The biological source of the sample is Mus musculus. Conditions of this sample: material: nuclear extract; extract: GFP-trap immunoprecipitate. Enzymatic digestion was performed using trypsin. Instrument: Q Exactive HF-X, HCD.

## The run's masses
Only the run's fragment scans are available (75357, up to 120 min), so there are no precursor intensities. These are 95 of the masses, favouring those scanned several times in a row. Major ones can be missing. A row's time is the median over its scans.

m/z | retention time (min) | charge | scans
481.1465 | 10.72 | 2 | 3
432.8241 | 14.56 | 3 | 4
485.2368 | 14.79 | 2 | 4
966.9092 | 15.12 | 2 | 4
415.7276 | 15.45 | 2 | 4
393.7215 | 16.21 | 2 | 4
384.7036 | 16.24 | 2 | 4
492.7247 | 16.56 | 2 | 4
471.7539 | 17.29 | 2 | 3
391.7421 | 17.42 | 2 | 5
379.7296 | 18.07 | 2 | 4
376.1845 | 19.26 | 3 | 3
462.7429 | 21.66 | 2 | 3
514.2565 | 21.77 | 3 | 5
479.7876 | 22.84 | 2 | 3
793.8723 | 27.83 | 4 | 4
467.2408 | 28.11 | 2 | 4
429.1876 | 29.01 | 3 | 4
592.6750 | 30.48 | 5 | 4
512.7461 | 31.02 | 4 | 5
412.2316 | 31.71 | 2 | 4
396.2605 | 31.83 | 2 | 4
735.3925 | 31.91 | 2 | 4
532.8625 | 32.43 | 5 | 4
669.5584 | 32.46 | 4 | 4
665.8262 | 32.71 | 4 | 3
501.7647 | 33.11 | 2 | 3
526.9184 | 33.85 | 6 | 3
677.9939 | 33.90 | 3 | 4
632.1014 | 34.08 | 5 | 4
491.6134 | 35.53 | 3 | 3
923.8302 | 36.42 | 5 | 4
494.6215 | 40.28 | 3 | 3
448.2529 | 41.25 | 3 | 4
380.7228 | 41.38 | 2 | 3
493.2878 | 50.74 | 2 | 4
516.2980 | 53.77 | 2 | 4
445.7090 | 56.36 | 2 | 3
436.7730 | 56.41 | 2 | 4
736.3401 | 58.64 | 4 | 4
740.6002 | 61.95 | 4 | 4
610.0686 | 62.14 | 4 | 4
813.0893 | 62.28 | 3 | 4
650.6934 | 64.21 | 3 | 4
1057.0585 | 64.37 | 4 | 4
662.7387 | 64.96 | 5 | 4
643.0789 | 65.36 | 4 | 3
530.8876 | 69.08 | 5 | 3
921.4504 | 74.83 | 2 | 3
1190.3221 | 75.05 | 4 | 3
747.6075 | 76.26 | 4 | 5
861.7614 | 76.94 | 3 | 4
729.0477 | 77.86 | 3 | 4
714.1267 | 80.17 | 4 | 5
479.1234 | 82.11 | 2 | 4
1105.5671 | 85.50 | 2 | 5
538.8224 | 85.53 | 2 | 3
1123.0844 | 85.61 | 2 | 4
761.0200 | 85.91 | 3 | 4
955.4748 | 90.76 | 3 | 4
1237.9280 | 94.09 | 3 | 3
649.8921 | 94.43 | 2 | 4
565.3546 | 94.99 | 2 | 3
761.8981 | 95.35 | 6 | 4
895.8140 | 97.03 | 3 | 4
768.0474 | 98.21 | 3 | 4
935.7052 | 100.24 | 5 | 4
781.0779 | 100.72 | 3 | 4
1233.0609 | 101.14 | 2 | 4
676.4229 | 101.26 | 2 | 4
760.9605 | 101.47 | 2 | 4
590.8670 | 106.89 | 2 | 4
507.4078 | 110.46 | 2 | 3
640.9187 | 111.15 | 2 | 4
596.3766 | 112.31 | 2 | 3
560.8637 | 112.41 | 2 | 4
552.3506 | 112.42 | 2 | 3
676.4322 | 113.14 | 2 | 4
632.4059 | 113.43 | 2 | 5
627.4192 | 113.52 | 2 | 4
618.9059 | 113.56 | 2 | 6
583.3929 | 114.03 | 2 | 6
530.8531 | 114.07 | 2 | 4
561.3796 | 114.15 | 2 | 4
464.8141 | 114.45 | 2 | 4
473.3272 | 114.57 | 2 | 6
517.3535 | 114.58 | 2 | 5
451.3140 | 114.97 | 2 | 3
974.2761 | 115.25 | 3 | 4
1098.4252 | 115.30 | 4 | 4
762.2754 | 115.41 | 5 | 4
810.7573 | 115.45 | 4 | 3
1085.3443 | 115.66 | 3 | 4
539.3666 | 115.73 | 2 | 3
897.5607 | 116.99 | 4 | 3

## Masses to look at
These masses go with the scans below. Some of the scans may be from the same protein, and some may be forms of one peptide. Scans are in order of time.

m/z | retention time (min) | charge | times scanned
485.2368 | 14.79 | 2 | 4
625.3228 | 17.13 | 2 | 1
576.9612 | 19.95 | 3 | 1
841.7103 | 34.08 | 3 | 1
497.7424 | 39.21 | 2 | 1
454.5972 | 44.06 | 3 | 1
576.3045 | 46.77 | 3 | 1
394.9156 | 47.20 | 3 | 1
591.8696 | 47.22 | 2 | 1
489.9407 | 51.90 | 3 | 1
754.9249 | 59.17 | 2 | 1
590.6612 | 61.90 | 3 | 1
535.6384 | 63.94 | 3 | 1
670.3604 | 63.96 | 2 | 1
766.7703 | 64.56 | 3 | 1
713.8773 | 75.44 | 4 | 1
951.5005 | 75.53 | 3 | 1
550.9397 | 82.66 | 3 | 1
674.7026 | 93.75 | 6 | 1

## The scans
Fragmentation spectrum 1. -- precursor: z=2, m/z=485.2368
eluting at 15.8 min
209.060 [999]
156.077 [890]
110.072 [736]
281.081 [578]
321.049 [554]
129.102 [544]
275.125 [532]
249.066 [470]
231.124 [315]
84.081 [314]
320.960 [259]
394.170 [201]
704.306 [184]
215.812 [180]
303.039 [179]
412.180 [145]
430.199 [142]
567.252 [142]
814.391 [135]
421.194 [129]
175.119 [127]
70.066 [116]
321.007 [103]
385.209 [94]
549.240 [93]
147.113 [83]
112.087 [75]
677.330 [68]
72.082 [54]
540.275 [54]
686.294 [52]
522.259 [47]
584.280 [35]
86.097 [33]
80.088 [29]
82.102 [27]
Top candidate: not identified

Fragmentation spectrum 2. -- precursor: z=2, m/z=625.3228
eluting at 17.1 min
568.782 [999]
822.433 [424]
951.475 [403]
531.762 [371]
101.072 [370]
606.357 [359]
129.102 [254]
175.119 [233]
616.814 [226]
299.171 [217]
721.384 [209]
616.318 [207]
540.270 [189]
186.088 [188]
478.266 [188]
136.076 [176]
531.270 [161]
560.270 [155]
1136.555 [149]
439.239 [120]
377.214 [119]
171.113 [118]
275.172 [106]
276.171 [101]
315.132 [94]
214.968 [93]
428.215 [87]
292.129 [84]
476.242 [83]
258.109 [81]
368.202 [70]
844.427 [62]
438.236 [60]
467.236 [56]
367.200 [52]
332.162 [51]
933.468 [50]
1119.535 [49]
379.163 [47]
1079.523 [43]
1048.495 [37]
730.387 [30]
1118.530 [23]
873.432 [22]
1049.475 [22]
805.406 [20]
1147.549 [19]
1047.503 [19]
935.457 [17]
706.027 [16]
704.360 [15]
Top candidate: IGQETDKTTTR
Probability correct: 0.99
Annotation:
101.072  imm Q
171.113  b2
175.119  y1
186.088  GQ internal
258.109  QE internal
299.171  b3
315.132  GQE internal
377.214  y3
428.215  b4
467.236  y8-H2O²⁺
476.242  y8²⁺
478.266  y4
531.270  y9-H2O²⁺
531.762  y9-NH3²⁺
540.270  y9²⁺
560.270  y10-NH3²⁺
568.782  y10²⁺
606.357  y5
616.318  prec-H2O²⁺
616.814  prec-NH3²⁺
704.360  y6-NH3
721.384  y6
805.406  y7-NH3
822.433  y7
873.432  b8
933.468  y8-H2O
951.475  y8
1119.535  y10-NH3
1136.555  y10

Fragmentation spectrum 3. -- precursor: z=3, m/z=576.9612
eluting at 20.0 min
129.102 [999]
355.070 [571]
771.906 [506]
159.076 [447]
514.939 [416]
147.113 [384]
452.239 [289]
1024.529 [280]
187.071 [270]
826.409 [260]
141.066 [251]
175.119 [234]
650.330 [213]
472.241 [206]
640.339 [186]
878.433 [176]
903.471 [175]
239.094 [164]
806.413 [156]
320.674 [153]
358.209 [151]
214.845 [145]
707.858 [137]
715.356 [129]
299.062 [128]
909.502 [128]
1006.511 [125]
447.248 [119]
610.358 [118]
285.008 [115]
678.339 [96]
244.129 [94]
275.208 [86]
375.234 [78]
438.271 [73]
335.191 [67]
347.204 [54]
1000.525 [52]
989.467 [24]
Top candidate: GEPEREKPGVESMRK
Probability correct: 0.90
Annotation:
129.102  y1-H2O
147.113  y1
159.076  a2
187.071  b2
452.239  y8²⁺
514.939  y13³⁺
640.339  PEREK internal
650.330  y5
771.906  y13²⁺
806.413  y7
826.409  b7
903.471  y8
Looks chimeric with: KDDAITAYKK (2+, m/z 576.82): b2 244.129, y2 275.208, y3 438.271, y5 610.358, y8 909.502, y9 1024.529

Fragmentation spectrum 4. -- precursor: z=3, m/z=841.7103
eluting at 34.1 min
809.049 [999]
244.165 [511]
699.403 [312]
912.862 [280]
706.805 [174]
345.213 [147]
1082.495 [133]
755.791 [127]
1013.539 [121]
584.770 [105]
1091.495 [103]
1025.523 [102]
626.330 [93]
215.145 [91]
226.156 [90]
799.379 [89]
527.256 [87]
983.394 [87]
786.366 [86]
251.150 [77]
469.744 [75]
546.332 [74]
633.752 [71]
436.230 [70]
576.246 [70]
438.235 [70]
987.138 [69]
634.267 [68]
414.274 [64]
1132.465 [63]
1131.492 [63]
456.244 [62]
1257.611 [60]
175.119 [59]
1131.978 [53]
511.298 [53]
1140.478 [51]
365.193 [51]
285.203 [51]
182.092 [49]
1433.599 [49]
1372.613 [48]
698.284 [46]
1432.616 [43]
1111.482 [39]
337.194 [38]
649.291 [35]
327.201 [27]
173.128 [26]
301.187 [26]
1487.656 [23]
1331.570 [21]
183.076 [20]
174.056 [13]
Top candidate: RKPEDRS[Phospho]SDDEDWQPGTVTPK
Probability correct: 0.55
Next best: RKPEDRSS[Phospho]DDEDWQPGTVTPK 0.45
Annotation (best match):
226.156  y2-H2O
244.165  y2
285.203  b2
327.201  y3-H2O
345.213  y3
456.244  PGTVT internal
469.744  b8-H3PO4²⁺
511.298  b4
527.256  b9-H3PO4²⁺
576.246  b9²⁺
584.770  b10-H3PO4²⁺
626.330  b5
633.752  b10²⁺
649.291  b11-H3PO4²⁺
698.284  b11²⁺
699.403  y7
706.805  b12-H3PO4²⁺
755.791  b12²⁺
809.049  prec-H3PO4³⁺
912.862  b14²⁺
1013.539  y9
1091.495  b19-H3PO4²⁺
1131.978  b19-NH3²⁺
1140.478  b19²⁺
1257.611  y11
1487.656  y13

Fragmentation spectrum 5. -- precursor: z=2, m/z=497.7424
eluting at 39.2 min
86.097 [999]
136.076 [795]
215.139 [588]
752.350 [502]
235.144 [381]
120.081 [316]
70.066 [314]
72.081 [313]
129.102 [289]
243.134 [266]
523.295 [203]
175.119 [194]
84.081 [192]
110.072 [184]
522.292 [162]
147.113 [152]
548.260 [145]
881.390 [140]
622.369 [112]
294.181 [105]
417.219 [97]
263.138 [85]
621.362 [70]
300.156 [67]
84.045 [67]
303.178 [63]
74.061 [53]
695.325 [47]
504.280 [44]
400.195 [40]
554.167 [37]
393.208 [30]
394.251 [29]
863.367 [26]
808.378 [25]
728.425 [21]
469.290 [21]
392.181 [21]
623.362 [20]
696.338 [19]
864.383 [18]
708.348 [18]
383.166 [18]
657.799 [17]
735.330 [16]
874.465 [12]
Top candidate: LEGFMNQR
Probability correct: 0.99
Annotation:
84.045  imm E-H2O
86.097  imm L/I
120.081  imm F
175.119  y1
215.139  a2
243.134  b2
300.156  b3
303.178  y2
400.195  y3-NH3
417.219  y3
548.260  y4
695.325  y5
735.330  y6-NH3
752.350  y6
881.390  y7

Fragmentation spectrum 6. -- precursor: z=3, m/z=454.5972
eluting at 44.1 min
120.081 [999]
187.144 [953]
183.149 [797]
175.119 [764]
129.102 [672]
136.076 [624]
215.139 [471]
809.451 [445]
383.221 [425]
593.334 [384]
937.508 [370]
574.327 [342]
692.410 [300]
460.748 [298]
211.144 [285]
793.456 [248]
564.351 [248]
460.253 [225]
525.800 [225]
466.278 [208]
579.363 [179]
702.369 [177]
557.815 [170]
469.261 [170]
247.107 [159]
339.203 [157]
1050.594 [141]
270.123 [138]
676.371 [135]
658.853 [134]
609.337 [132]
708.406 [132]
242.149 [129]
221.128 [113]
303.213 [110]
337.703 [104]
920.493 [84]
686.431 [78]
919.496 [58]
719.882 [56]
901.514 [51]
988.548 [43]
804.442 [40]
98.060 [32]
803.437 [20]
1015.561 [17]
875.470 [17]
Top candidate: LTPLQTELYKR
Probability correct: 0.99
Annotation:
136.076  imm Y
175.119  y1
183.149  PL-CO internal
187.144  a2
211.144  PL internal
215.139  b2
242.149  LQ internal
303.213  y2
339.203  PLQ internal
383.221  y9³⁺
460.253  y7-H2O²⁺
460.748  y7-NH3²⁺
466.278  y3
469.261  y7²⁺
525.800  y8²⁺
574.327  y9²⁺
579.363  y4
708.406  y5
809.451  y6
919.496  y7-H2O
937.508  y7
1050.594  y8

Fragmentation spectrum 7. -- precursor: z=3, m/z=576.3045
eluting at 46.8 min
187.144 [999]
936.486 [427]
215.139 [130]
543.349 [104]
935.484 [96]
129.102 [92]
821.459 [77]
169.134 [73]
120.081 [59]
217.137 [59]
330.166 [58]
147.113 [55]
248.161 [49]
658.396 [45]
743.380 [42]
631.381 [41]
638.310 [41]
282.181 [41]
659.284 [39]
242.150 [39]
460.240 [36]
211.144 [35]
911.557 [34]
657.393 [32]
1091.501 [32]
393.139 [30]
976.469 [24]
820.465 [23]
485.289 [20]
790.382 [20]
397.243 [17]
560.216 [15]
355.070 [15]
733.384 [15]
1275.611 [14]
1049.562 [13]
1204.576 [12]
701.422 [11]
Top candidate: IQPLAIDGGSKDEIDR
Probability correct: 0.90
Annotation:
242.150  b2
638.310  y12²⁺
743.380  y14²⁺
935.484  b10-NH3
976.469  y9
1091.501  y10
1204.576  y11
1275.611  y12

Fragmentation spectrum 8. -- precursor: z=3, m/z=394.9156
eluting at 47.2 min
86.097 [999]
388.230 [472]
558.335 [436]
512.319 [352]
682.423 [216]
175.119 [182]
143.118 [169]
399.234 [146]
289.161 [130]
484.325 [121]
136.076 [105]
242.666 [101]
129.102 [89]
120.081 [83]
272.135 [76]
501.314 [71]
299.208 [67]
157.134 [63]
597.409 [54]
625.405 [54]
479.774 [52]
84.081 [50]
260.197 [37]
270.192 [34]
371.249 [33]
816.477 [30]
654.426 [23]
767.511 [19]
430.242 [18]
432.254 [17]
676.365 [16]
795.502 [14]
Top candidate: LRELIGIVNR
Probability correct: 0.99
Annotation:
86.097  imm L/I
175.119  y1
270.192  b2
272.135  y2-NH3
289.161  y2
388.230  y3
399.234  b3
484.325  a4
501.314  y4
512.319  b4
558.335  y5
597.409  a5
625.405  b5
654.426  a6
682.423  b6
767.511  a7
795.502  b7

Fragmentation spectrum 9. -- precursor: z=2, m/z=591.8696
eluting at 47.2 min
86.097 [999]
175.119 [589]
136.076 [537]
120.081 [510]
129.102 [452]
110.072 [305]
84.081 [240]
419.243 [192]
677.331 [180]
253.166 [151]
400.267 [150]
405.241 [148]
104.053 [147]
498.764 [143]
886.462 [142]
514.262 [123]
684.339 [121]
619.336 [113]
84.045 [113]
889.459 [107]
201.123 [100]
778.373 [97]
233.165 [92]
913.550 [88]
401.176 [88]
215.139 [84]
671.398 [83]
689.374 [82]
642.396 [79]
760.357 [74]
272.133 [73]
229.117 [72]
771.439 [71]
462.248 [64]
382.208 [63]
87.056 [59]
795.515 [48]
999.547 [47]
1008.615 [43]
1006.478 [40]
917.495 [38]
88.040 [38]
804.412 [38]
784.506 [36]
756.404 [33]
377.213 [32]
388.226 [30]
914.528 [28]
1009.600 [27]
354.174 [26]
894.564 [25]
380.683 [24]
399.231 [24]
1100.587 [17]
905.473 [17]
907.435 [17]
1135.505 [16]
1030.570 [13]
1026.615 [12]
Same neutral mass as scan 8, in a different charge state and at about the same time. Recurring here: scan 8's b3, b7, y1 and y3.
Top candidate: LRELIGIVNR
Probability correct: 0.99
Annotation:
84.045  imm E-H2O
86.097  imm L/I
87.056  imm N
175.119  y1
253.166  b2-NH3
272.133  y2-NH3
382.208  b3-NH3
388.226  y3
399.231  b3
784.506  y7
795.515  b7
894.564  b8
913.550  y8
1008.615  b9

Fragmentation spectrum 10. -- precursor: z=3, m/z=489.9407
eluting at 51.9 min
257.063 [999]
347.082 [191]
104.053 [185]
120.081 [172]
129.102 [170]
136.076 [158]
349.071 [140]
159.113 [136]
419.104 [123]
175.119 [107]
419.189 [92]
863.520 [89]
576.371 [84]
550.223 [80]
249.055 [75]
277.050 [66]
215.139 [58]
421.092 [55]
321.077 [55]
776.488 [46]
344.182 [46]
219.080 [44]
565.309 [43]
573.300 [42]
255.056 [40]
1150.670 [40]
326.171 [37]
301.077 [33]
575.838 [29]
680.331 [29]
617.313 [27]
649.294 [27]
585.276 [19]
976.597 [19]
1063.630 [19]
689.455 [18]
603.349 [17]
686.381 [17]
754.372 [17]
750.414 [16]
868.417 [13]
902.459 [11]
Top candidate: MSVSSLSSITSLKK
Probability correct: 0.99
Annotation:
104.053  imm M
129.102  y1-H2O
219.080  b2
575.838  y11²⁺
576.371  y5
689.455  y6
776.488  y7
863.520  y8
976.597  y9
1063.630  y10
1150.670  y11

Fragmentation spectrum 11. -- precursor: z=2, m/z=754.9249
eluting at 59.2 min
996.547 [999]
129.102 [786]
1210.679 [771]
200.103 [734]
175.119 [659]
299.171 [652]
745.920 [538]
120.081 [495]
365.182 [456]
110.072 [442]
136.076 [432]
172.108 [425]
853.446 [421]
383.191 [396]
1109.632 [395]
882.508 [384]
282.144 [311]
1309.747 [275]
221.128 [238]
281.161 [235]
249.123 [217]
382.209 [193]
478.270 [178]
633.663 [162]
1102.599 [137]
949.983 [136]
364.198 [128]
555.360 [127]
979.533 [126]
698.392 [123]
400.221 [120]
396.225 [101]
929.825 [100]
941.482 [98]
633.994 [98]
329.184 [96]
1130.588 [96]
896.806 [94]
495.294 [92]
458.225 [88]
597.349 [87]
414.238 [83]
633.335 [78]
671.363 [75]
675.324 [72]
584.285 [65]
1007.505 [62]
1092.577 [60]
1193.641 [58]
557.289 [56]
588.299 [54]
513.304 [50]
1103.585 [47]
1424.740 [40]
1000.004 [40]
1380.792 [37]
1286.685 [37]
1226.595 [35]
Top candidate: QAVTLNEPTGPLLR
Probability correct: 0.99
Annotation:
172.108  a2
175.119  y1
200.103  b2
281.161  b3-H2O
282.144  b3-NH3
299.171  b3
329.184  TLN internal
382.209  b4-H2O
383.191  b4-NH3
400.221  b4
458.225  TLNE internal
495.294  b5-H2O
513.304  b5
555.360  y5
745.920  prec-H2O²⁺
853.446  b8
882.508  y8
996.547  y9
1109.632  y10
1210.679  y11
1309.747  y12
1380.792  y13

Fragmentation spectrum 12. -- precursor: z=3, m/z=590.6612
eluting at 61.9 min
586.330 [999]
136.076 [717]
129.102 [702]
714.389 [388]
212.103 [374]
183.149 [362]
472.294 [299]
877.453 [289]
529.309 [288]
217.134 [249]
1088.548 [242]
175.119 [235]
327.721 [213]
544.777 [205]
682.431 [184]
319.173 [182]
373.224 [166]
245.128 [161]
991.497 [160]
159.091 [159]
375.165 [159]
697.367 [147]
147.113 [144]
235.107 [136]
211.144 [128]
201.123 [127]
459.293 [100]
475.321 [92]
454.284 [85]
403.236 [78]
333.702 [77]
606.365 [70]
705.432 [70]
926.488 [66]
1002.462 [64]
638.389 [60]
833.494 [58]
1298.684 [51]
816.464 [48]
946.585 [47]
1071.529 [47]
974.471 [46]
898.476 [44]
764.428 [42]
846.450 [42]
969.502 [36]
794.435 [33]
Top candidate: PFKVPIPNYQGPLGSR
Probability correct: 0.99
Annotation:
136.076  imm Y
175.119  y1
183.149  PI-CO internal
211.144  PI internal
212.103  PN internal
217.134  a2
245.128  b2
319.173  y3
373.224  b3
375.165  PNY internal
454.284  b4-H2O
472.294  b4
529.309  y5
544.777  y10²⁺
586.330  y6
682.431  b6
697.367  y7-NH3
714.389  y7
877.453  y8
974.471  y9-NH3
991.497  y9
1071.529  y10-NH3
1088.548  y10
1298.684  y12

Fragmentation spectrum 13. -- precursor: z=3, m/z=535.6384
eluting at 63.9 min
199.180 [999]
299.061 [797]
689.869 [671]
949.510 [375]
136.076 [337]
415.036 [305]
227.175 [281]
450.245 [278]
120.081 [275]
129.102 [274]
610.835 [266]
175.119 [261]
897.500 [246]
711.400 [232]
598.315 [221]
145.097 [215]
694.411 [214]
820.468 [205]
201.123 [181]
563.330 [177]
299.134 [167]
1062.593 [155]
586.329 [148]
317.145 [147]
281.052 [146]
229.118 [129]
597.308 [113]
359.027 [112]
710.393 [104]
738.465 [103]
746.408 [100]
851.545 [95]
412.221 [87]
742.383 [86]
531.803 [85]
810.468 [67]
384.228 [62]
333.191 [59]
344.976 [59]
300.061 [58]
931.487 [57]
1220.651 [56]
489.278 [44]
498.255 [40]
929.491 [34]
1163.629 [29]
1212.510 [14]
Top candidate: LLSAGTIEEKIFQR
Probability correct: 0.99
Annotation:
120.081  imm F
175.119  y1
199.180  a2
201.123  LS internal
227.175  b2
317.145  SAGT internal
450.245  y3
531.803  y8²⁺
563.330  y4
610.835  y10²⁺
689.869  y12²⁺
746.408  y13²⁺
820.468  y6
949.510  y7
1062.593  y8

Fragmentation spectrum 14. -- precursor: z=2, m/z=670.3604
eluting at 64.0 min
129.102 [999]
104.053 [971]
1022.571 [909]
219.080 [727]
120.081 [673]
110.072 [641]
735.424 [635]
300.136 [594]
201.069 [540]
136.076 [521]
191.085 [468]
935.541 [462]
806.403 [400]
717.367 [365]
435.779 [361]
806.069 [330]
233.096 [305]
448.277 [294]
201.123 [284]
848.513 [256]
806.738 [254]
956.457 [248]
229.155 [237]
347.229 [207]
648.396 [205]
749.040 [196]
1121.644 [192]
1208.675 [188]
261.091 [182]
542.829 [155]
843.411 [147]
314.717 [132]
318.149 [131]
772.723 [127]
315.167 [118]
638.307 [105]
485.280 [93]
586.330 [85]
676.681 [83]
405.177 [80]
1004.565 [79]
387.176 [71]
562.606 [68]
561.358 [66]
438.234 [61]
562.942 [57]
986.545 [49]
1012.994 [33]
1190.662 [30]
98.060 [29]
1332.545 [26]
Against scan 10, this peptide measures about 128.09 Da lighter. Shared peaks include scan 10's b2. Shifted by that mass: scan 10's y5 to 448.277 (y4 here), y6 to 561.358 (y5 here), y7 to 648.396 (y6 here), y8 to 735.424 (y7 here), y9 to 848.513 (y8 here).
Top candidate: MSVSSLSSITSLK
Probability correct: 0.99
Annotation:
104.053  imm M
129.102  y1-H2O
191.085  a2
201.069  b2-H2O
201.123  SL internal
219.080  b2
300.136  b3-H2O
318.149  b3
347.229  y3
405.177  b4
448.277  y4
561.358  y5
648.396  y6
735.424  y7
848.513  y8
935.541  y9
1004.565  y10-H2O
1022.571  y10
1121.644  y11
1190.662  y12-H2O
1208.675  y12

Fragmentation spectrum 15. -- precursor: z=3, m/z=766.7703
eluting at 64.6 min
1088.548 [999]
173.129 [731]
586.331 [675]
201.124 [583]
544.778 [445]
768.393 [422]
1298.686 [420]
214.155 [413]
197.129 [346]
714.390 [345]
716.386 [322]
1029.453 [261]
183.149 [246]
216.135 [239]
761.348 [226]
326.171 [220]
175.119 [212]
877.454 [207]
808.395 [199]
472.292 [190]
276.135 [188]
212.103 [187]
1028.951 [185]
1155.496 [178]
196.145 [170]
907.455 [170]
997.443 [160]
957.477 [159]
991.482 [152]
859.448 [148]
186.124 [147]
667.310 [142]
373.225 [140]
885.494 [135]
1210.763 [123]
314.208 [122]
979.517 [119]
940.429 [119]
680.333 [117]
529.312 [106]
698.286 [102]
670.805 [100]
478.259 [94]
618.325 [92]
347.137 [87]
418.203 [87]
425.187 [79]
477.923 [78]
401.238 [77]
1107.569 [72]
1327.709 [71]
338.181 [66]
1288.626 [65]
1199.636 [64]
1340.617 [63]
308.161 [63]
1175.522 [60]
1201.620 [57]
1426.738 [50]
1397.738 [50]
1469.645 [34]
Compared with scan 12, this peptide measures about 528.33 Da heavier. The peaks in common include that scan's y1, y5, y6, y7, y8, y10, y10²⁺ and y12. Moved by the same mass: scan 12's b6 to 1210.763 (b11 here).
Top candidate: SILSKPFKVPIPNYQGPLGSR
Probability correct: 0.99
Annotation:
173.129  a2
175.119  y1
197.129  VP internal
201.124  b2
212.103  PN internal
216.135  SK internal
314.208  b3
373.225  KPF internal
401.238  b4
472.292  PFKV internal
529.312  y5
544.778  y10²⁺
586.331  y6
714.390  y7
859.448  y8-H2O
877.454  y8
885.494  b16²⁺
1088.548  y10
1210.763  b11
1298.686  y12
Looks chimeric with: QITEEDLEGKTEEEIEM[Oxidation]MK (3+, m/z 766.68): y3 425.187, y9 1155.496, y11 1340.617, y12 1469.645

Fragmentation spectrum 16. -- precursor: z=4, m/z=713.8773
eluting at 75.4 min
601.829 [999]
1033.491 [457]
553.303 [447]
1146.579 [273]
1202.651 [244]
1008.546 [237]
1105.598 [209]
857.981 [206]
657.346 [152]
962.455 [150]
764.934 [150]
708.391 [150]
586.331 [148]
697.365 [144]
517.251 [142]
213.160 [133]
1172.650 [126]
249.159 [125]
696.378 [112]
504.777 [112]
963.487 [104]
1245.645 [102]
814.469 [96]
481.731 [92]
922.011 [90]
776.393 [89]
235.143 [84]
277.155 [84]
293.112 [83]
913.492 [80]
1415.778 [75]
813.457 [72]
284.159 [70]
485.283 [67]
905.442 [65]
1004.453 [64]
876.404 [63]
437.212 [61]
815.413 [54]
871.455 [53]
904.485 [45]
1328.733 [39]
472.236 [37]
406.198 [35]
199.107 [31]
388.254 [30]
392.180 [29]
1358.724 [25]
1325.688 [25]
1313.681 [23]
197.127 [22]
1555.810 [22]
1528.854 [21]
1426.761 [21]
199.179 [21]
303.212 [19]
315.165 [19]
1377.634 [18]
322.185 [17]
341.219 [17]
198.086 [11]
Top candidate: ALHDPLEEGALVLYEPPPLSAHDQLK
Probability correct: 0.99
Annotation:
213.160  LV internal
249.159  LY-CO internal
277.155  LY internal
293.112  YE internal
322.185  b3
341.219  GALV internal
388.254  y3
406.198  LYE internal
437.212  b4
481.731  b9²⁺
504.777  y9²⁺
517.251  b10²⁺
553.303  y10²⁺
601.829  y11²⁺
657.346  y12-H2O²⁺
776.393  b7
905.442  b8
962.455  b9
1008.546  y9
1033.491  b10
1105.598  y10
1146.579  b11
1202.651  y11
1245.645  b12
1313.681  y12-H2O
1325.688  y24-H2O²⁺
1358.724  b13

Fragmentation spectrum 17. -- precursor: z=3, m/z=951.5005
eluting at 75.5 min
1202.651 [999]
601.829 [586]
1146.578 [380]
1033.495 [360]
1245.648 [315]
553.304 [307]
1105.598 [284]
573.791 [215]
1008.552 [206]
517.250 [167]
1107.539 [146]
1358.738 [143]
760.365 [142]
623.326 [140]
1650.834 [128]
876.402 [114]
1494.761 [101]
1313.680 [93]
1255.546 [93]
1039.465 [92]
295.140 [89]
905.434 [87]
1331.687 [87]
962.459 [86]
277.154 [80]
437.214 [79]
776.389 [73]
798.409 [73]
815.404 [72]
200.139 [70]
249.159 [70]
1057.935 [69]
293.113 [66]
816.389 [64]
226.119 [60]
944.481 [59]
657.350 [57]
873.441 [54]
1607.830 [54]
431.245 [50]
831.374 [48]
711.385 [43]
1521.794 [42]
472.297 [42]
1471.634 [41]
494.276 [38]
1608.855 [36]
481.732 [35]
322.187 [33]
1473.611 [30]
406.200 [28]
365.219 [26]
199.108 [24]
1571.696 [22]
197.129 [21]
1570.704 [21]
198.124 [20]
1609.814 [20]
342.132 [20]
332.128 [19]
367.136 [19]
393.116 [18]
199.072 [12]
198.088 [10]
Same neutral mass as scan 16, at another charge and at about the same time. Shared peaks include scan 16's b11, b12, b13, y9, y10, y10²⁺, y11 and y11²⁺.
Top candidate: ALHDPLEEGALVLYEPPPLSAHDQLK
Probability correct: 0.99
Annotation:
249.159  LY-CO internal
277.154  LY internal
293.113  YE internal
322.187  b3
406.200  LYE internal
437.214  b4
481.732  b9²⁺
517.250  b10²⁺
553.304  y10²⁺
573.791  b11²⁺
601.829  y11²⁺
623.326  b12²⁺
657.350  y12-H2O²⁺
776.389  b7
798.409  y7
905.434  b8
962.459  b9
1008.552  y9
1033.495  b10
1105.598  y10
1146.578  b11
1202.651  y11
1245.648  b12
1313.680  y12-H2O
1331.687  y12
1358.738  b13
1494.761  y13
1521.794  b14
1607.830  y14
1650.834  b15

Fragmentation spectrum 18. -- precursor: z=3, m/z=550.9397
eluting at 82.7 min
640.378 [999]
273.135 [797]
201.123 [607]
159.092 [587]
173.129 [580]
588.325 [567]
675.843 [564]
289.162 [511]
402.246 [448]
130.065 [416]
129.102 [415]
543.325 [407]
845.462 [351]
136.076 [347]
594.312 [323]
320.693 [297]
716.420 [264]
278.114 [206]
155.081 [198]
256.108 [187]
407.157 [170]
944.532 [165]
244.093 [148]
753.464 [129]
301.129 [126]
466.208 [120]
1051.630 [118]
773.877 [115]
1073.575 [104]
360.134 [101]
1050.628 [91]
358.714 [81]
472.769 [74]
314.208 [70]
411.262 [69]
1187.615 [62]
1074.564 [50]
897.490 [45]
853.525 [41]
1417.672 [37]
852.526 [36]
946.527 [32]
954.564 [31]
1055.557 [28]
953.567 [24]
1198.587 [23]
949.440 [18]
Top candidate: NWYNEVEKWLGGR
Probability correct: 0.99
Annotation:
136.076  imm Y
159.092  imm W
244.093  NE internal
273.135  a2
278.114  YN internal
289.162  y3
301.129  b2
358.714  y6²⁺
402.246  y4
407.157  YNE internal
472.769  y8²⁺
588.325  y5
594.312  y10²⁺
675.843  y11²⁺
716.420  y6
845.462  y7
944.532  y8
1055.557  y9-H2O
1073.575  y9
1187.615  y10
Looks chimeric with: TVIPGMPTVIPPGLTR (3+, m/z 550.32): b2 201.123, b3 314.208, b4 411.262, y5 543.325, y6 640.378, y7 753.464, y8 852.526, y10 1050.628

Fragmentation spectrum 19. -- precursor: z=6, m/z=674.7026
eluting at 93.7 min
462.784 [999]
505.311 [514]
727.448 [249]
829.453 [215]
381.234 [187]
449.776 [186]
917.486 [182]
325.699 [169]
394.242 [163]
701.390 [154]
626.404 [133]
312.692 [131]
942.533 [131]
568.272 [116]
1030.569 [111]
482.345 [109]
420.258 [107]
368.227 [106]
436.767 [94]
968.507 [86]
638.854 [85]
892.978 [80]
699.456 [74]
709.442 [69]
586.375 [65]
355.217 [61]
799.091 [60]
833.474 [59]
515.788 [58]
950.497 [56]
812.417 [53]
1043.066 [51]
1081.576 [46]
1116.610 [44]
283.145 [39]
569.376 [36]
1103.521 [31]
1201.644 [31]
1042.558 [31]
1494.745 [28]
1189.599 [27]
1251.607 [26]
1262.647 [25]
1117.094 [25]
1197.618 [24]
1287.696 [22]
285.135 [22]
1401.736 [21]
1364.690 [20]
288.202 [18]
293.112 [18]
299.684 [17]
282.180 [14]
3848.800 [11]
Top candidate: RVLISGTPIQNDLLEYFSLVHFVNSGILGTAHEFKK
Probability correct: 0.90
Annotation:
355.217  b7-H2O²⁺
482.345  b4
515.788  y9²⁺
568.272  PIQND internal
569.376  b5
626.404  b6
638.854  b12-H2O²⁺
699.456  a7
701.390  y13²⁺
709.442  b7-H2O
727.448  b7
892.978  y16²⁺
917.486  y8
1030.569  y9
1042.558  y19²⁺
1043.066  y19²⁺ iso1
1197.618  y21²⁺
1287.696  y12
1401.736  y13

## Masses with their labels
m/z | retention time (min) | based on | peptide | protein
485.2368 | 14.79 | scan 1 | unknown | -
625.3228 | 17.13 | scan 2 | IGQETDKTTTR | Nckap1
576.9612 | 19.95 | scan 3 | GEPEREKPGVESMRK | Nckap1
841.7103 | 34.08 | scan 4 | RKPEDRS[Phospho]SDDEDWQPGTVTPK (site uncertain) | Rad54l
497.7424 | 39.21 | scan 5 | LEGFMNQR | Rad54l
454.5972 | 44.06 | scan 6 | LTPLQTELYKR | Rad54l
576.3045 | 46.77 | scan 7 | IQPLAIDGGSKDEIDR | Rad54l
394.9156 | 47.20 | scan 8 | LRELIGIVNR | Rad54l
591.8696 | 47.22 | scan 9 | LRELIGIVNR | Rad54l
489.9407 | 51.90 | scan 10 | MSVSSLSSITSLKK | Rad54l
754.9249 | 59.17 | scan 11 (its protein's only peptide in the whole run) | QAVTLNEPTGPLLR | Senp6 (rests on one peptide)
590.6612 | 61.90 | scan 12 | PFKVPIPNYQGPLGSR | Rad54l
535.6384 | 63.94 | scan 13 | LLSAGTIEEKIFQR | Rad54l
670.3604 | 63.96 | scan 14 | MSVSSLSSITSLK | Rad54l
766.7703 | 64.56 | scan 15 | SILSKPFKVPIPNYQGPLGSR | Rad54l
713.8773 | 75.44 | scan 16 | ALHDPLEEGALVLYEPPPLSAHDQLK | Rad54l
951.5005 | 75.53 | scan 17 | ALHDPLEEGALVLYEPPPLSAHDQLK | Rad54l
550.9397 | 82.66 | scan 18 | NWYNEVEKWLGGR | Rad54l
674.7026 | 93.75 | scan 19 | RVLISGTPIQNDLLEYFSLVHFVNSGILGTAHEFKK | Rad54l

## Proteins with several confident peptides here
- Scans 2 and 3: 2 peptides of Nck-associated protein 1 (Nckap1, P28660). These scans cover residues 653-667 and 1069-1079 of its 1128 residues.
- Scans 4, 5, 6, 7, 8, 9, 10, 12, 13, 14, 15, 16, 17, 18 and 19: 13 peptides of DNA repair and recombination protein RAD54-like (Rad54l, P70270). These scans cover residues 13-33, 76-96, 108-133, 225-253, 255-262, 320-355, 381-390, 416-426, 442-455 and 621-634 of its 747 residues.